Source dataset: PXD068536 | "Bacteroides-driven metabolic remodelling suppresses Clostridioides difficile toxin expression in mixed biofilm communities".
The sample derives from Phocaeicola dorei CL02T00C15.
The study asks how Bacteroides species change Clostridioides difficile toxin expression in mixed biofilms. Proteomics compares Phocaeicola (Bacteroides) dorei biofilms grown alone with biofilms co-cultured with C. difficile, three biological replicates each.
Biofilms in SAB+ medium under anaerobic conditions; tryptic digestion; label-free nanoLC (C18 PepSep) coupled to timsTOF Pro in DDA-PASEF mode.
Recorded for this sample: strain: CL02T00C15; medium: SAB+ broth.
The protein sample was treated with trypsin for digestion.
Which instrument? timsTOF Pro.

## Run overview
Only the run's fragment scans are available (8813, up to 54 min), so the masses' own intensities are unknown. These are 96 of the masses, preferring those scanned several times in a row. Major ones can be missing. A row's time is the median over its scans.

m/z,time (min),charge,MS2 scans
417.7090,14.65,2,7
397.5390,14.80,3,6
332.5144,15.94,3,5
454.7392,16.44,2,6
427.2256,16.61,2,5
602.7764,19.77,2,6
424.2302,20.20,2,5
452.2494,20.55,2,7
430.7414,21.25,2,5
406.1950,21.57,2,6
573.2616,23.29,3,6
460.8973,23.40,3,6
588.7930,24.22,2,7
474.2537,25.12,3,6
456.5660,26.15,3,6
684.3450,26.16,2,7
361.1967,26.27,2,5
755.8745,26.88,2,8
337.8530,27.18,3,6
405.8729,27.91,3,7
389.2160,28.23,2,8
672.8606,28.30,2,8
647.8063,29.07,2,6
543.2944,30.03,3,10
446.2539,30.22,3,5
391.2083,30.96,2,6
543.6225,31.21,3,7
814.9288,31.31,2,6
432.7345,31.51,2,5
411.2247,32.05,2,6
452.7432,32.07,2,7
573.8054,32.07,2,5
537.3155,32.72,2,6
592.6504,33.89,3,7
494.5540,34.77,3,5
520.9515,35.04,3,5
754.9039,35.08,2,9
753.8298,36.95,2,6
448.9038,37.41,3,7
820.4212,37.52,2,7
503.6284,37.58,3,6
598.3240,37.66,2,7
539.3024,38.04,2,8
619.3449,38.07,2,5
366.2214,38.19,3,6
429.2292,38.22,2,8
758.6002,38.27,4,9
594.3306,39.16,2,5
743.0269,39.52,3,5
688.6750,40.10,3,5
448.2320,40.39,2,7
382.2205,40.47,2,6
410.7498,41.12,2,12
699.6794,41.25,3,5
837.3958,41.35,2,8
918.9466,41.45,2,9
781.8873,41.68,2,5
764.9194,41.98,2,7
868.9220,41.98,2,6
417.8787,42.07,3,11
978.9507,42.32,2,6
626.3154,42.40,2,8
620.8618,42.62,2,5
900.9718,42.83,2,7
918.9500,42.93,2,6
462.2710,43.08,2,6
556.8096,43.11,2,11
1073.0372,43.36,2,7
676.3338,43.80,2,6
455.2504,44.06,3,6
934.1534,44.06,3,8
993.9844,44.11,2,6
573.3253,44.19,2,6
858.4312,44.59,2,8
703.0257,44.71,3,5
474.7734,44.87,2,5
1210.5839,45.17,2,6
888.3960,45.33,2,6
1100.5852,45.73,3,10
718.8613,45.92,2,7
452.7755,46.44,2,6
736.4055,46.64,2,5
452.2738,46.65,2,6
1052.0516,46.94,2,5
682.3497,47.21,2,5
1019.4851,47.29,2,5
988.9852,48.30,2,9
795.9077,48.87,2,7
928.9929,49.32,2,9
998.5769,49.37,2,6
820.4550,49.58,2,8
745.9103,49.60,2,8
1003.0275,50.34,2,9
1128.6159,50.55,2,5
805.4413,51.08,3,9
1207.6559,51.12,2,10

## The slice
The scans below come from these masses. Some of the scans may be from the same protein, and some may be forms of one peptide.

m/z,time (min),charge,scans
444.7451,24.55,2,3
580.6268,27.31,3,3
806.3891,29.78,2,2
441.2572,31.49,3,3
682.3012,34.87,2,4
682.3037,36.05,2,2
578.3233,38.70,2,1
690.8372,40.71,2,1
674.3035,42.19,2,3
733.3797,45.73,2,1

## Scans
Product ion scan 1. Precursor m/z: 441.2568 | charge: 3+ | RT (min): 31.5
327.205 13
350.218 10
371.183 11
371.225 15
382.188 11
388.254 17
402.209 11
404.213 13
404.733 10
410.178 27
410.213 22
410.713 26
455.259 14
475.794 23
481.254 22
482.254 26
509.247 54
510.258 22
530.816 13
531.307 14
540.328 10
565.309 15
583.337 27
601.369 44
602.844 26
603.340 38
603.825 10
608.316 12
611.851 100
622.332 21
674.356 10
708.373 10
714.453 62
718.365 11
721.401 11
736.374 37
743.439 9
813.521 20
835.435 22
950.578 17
Peaks accounted for: 388.25 y3 +QLK | 601.37 y5 +NV | 714.45 y6 +I | 813.52 y7 +V | 950.58 y8 +H | 475.79 y8^2 | 583.34 y10^2 +SQ | 611.85 y11^2 +G | 509.25 b5 | 608.32 b6 +V | 721.40 b7 +I | 835.44 b8 +N | 371.23 y3-NH3 | 531.31 y9-NH3^2 | 602.84 y11-H2O^2 | 603.34 y11-NH3^2 | 481.25 a5 | 327.21 int VIN | 350.22 int HVI | 410.18 int GSQH | 455.26 int INVQ
Sequences that fit:
  VGSQHVINVQLK (firm, 99%)

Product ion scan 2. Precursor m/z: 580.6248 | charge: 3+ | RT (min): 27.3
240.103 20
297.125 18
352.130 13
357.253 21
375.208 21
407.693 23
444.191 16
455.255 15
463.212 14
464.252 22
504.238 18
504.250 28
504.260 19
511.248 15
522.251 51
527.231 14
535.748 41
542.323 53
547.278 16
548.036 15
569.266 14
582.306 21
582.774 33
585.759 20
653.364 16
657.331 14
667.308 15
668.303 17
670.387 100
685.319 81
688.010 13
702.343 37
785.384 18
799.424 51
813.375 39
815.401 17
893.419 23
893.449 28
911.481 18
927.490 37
Peaks accounted for: 357.25 y3 +LPK | 542.32 y5 +AN | 670.39 y6 +Q | 799.42 y7 +E | 927.49 y8 +Q | 464.25 y8^2 | 522.25 b4 | 685.32 b5 +Y | 813.38 b6 +Q | 535.75 b8^2 +QE | 653.36 y6-NH3 | 375.21 b3-H2O | 504.25 b4-H2O | 667.31 b5-H2O | 668.30 b5-NH3 | 527.23 b8-NH3^2 | 785.38 a6
Sequences that fit:
  KYTEYQQEQANLPK (firm, 99%)

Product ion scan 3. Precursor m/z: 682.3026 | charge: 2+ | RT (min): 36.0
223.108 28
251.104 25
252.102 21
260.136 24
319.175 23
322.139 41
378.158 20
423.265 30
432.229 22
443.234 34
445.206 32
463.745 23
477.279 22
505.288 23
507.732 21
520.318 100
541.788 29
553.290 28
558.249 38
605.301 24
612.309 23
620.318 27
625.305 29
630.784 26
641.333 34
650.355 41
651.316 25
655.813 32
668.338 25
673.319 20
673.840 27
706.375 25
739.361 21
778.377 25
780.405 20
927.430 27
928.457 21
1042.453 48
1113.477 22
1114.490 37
Peaks accounted for: 423.27 y3 +IYK | 520.32 y4 +P | 780.41 y6 +ME | 927.43 y7 +M[Oxidation] | 1042.45 y8 +D | 1113.48 y9 +A | 251.10 b2 +SY | 322.14 b3 +A | 223.11 a2
Sequences that fit:
  SYADM[Oxidation]MEPIYK (good, 85%)
  SYADMM[Oxidation]EPIYK (speculative, 10%)

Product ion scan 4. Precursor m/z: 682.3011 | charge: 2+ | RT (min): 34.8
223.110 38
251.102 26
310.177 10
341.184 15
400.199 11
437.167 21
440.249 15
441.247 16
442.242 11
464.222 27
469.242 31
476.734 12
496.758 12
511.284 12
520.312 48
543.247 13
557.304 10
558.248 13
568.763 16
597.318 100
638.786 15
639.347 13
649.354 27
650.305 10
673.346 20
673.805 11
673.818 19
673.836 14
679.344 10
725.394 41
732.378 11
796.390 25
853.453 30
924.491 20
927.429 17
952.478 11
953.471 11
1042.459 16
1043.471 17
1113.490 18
The same precursor as scan 3. A modification may sit on another residue here, which would move the fragments between the two sites. The peaks in common include scan 3's b2, y4, y7, y8 and y9.
Peaks accounted for: 310.18 y2 +YK | 520.31 y4 +PI | 649.35 y5 +E | 796.39 y6 +M[Oxidation] | 927.43 y7 +M | 464.22 y7^2 | 1042.46 y8 +D | 1113.49 y9 +A | 638.79 y10^2 +Y | 251.10 b2 +SY | 437.17 b4 +AD | 223.11 a2 | 1043.47 y8 M+1
Sequences that fit:
  SYADMM[Oxidation]EPIYK (firm, 98%)

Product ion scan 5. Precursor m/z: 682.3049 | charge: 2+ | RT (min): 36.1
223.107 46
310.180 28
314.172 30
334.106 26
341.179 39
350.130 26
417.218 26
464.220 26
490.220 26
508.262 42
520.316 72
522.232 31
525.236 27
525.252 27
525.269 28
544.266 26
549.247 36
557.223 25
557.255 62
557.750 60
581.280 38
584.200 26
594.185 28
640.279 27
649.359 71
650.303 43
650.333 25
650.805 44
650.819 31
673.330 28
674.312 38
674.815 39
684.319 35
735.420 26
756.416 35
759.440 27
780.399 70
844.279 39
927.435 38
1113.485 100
The same precursor as scan 3 and at about the same time. The peaks in common include scan 3's y4, y6, y7 and y9.
Peaks accounted for: 310.18 y2 +YK | 520.32 y4 +PI | 649.36 y5 +E | 780.40 y6 +M | 927.44 y7 +M[Oxidation] | 464.22 y7^2 | 1113.49 y9 +AD | 557.26 y9^2 | 584.20 b5 | 844.28 b7 +ME | 525.25 y9-CH4SO^2 | 223.11 a2 | 650.30 p-CH4SO^2 | 334.11 int ADM[Oxidation] | 650.81 p-CH4SO^2 M+1
Sequences that fit:
  SYADM[Oxidation]MEPIYK (firm, 98%)

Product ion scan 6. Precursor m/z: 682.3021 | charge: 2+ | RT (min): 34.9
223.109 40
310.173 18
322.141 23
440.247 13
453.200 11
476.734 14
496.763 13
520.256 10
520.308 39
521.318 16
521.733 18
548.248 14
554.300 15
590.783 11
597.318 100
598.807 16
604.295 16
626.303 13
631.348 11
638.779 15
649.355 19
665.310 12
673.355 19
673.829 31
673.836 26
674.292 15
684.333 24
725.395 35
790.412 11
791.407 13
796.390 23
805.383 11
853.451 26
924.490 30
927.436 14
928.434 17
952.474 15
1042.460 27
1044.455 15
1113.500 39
Same precursor as scan 3. A modification may sit on another residue here, which would move the fragments between the two sites. Shared peaks include that scan's b3, y4, y7, y8 and y9.
Peaks accounted for: 310.17 y2 +YK | 520.31 y4 +PI | 649.36 y5 +E | 796.39 y6 +M[Oxidation] | 927.44 y7 +M | 1042.46 y8 +D | 521.73 y8^2 | 1113.50 y9 +A | 638.78 y10^2 +Y | 322.14 b3 +SYA | 631.35 y5-H2O | 548.25 y9-H2O^2 | 223.11 a2
Sequences that fit:
  SYADMM[Oxidation]EPIYK (good, 95%)

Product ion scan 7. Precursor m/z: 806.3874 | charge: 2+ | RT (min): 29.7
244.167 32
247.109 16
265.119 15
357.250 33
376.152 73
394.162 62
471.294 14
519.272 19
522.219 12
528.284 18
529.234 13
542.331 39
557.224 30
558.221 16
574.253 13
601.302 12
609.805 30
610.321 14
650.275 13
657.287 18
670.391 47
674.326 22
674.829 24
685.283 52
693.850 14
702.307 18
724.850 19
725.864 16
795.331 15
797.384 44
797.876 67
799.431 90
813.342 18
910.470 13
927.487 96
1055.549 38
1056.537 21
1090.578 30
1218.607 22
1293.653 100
Relative to scan 2, the neutral mass is about 128.09 Da lighter. The peaks in common include that scan's y3, y5, y6, y7 and y8. Moved by the same mass: scan 2's b4 to 394.16 (b3 here), b5 to 557.22 (b4 here), b6 to 685.28 (b5 here).
Peaks accounted for: 244.17 y2 +PK | 357.25 y3 +L | 471.29 y4 +N | 542.33 y5 +A | 670.39 y6 +Q | 799.43 y7 +E | 927.49 y8 +Q | 1055.55 y9 +Q | 528.28 y9^2 | 1218.61 y10 +Y | 609.81 y10^2 | 674.33 y11^2 +E | 724.85 y12^2 +T | 265.12 b2 +YT | 394.16 b3 +E | 557.22 b4 +Y | 685.28 b5 +Q | 813.34 b6 +Q | 910.47 y8-NH3 | 519.27 y9-H2O^2 | 601.30 y10-NH3^2 | 247.11 b2-H2O | 376.15 b3-H2O | 795.33 b6-H2O | 657.29 a5 | 797.38 p-H2O^2 | 797.88 p-NH3^2 | 522.22 int TEYQ | 674.83 y11^2 M+1
Sequences that fit:
  YTEYQQEQANLPK (firm, 99%)

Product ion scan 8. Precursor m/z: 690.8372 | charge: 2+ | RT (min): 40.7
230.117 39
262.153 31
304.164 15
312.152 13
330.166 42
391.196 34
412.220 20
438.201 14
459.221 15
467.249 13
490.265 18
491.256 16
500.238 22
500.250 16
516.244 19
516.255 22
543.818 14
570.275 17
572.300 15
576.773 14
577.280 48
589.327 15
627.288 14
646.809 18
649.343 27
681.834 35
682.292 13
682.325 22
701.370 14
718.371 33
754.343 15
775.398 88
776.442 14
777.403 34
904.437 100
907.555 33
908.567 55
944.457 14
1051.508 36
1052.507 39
Peaks accounted for: 262.15 y2 +SR | 391.20 y3 +E | 490.27 y4 +V | 589.33 y5 +V | 718.37 y6 +E | 775.40 y7 +G | 904.44 y8 +E | 1051.51 y9 +F | 576.77 y10^2 +T | 330.17 b3 +DLT | 572.30 y5-NH3 | 312.15 b3-H2O | 459.22 b4-H2O | 681.83 p-H2O^2 | 682.33 p-NH3^2 | 1052.51 y9 M+1
Sequences that fit:
  DLTFEGEVVESR (firm, 99%)

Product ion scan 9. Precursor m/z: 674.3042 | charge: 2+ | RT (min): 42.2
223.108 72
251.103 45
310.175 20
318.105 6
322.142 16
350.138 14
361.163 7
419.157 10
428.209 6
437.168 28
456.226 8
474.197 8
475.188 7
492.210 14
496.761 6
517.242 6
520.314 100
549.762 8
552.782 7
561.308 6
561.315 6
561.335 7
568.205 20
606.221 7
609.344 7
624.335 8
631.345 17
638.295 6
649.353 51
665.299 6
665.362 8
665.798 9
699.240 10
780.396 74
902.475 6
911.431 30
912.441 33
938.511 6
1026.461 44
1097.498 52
Relative to scan 4, this peptide measures about 15.99 Da lighter. Recurring here: that scan's b2, b4, y2, y4 and y5. Moved by the same mass, divided by the ion's charge: that scan's y6 to 780.40, y7 to 911.43, y7^2 to 456.23, y8 to 1026.46, y9 to 1097.50.
Peaks accounted for: 310.18 y2 +YK | 520.31 y4 +PI | 649.35 y5 +E | 780.40 y6 +M | 911.43 y7 +M | 456.23 y7^2 | 1026.46 y8 +D | 1097.50 y9 +A | 251.10 b2 +SY | 322.14 b3 +A | 437.17 b4 +D | 568.21 b5 +M | 699.24 b6 +M | 631.35 y5-H2O | 419.16 b4-H2O | 223.11 a2 | 665.30 p-H2O^2 | 665.80 p-NH3^2 | 912.44 y7 M+1
Sequences that fit:
  SYADMMEPIYK (firm, 99%)

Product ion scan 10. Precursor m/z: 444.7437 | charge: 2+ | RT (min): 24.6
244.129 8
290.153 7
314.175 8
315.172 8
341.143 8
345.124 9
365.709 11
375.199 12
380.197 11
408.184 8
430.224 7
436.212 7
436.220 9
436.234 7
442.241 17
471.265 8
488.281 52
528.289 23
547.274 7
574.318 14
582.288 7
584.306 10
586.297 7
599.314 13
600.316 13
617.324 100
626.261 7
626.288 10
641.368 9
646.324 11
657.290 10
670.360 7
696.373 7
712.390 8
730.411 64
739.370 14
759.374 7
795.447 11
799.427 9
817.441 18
Peaks accounted for: 375.20 y3 +NNK | 488.28 y4 +L | 617.32 y5 +E | 730.41 y6 +L | 365.71 y6^2 | 817.44 y7 +S | 244.13 y2-NH3 | 599.31 y5-H2O | 799.43 y7-H2O | 436.23 p-NH3^2
Sequences that fit:
  ASLELNNK (firm, 99%)

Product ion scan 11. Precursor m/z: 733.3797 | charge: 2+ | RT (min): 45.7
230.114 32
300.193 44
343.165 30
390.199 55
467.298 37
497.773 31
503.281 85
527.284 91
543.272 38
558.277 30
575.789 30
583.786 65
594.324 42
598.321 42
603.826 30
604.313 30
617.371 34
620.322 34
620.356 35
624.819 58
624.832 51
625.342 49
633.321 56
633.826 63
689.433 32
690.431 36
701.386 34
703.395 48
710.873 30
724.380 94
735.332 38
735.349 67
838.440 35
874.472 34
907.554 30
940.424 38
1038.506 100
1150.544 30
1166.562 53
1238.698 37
Peaks accounted for: 390.20 y4 | 503.28 y5 +I | 703.40 y7 +SI | 1038.51 y10 +DGY | 1166.56 y11 +Q | 583.79 y11^2 | 633.32 y12^2 +V | 300.19 b3 +SLV | 543.27 b5 +QD | 724.38 p-H2O^2 | 633.83 y12^2 M+1
Sequences that fit:
  SLVQDGYSIIAGDK (firm, 99%)

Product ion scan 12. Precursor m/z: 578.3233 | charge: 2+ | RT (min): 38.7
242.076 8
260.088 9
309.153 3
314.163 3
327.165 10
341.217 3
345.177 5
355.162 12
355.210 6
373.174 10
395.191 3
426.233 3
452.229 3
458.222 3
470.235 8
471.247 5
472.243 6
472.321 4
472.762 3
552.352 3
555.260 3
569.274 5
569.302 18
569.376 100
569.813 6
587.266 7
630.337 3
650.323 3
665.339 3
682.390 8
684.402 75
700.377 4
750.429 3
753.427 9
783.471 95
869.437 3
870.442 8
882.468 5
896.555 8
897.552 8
Peaks accounted for: 472.32 y4 | 569.38 y5 +P | 684.40 y6 +D | 783.47 y7 +V | 896.56 y8 +I | 260.09 b3 +DGS | 373.17 b4 +I | 472.24 b5 +V | 587.27 b6 +D | 552.35 y5-NH3 | 242.08 b3-H2O | 355.16 b4-H2O | 345.18 a4 | 569.81 p-NH3^2 | 897.55 y8 M+1
Sequences that fit:
  DGSIVDPVVVR (firm, 99%)

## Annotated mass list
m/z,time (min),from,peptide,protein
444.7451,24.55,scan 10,ASLELNNK,Type VI secretion system needle protein Hcp (A0A076IVQ2)
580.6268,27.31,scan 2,KYTEYQQEQANLPK,OmpH family outer membrane protein (A0A5C6K6X2)
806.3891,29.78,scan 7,YTEYQQEQANLPK,OmpH family outer membrane protein (A0A5C6K6X2)
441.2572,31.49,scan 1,VGSQHVINVQLK,TonB-dependent receptor (A0A6L3IW14)
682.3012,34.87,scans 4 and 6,SYADMM[Oxidation]EPIYK,OmpH family outer membrane protein (A0A5C6K6X2)
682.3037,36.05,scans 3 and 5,SYADM[Oxidation]MEPIYK,OmpH family outer membrane protein (A0A5C6K6X2)
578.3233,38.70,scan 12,DGSIVDPVVVR,TonB family protein (A0A5C6L939)
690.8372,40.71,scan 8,DLTFEGEVVESR,Peptidyl-prolyl cis-trans isomerase (A0A5C6LL87)
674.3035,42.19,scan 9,SYADMMEPIYK,OmpH family outer membrane protein (A0A5C6K6X2)
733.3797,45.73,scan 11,SLVQDGYSIIAGDK,TonB-dependent receptor (A0A6L3IW14)

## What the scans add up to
- Scans 1 and 11: 2 peptides of TonB-dependent receptor (F2Z07_03435, A0A6L3IW14). These scans cover residues 96-107 and 772-785 of its 1012 residues.
- Scans 2, 3, 4, 5, 6, 7 and 9: 3 peptides of OmpH family outer membrane protein (FSA04_16420, A0A5C6K6X2). These scans cover residues 65-78 and 109-119 of its 167 residues.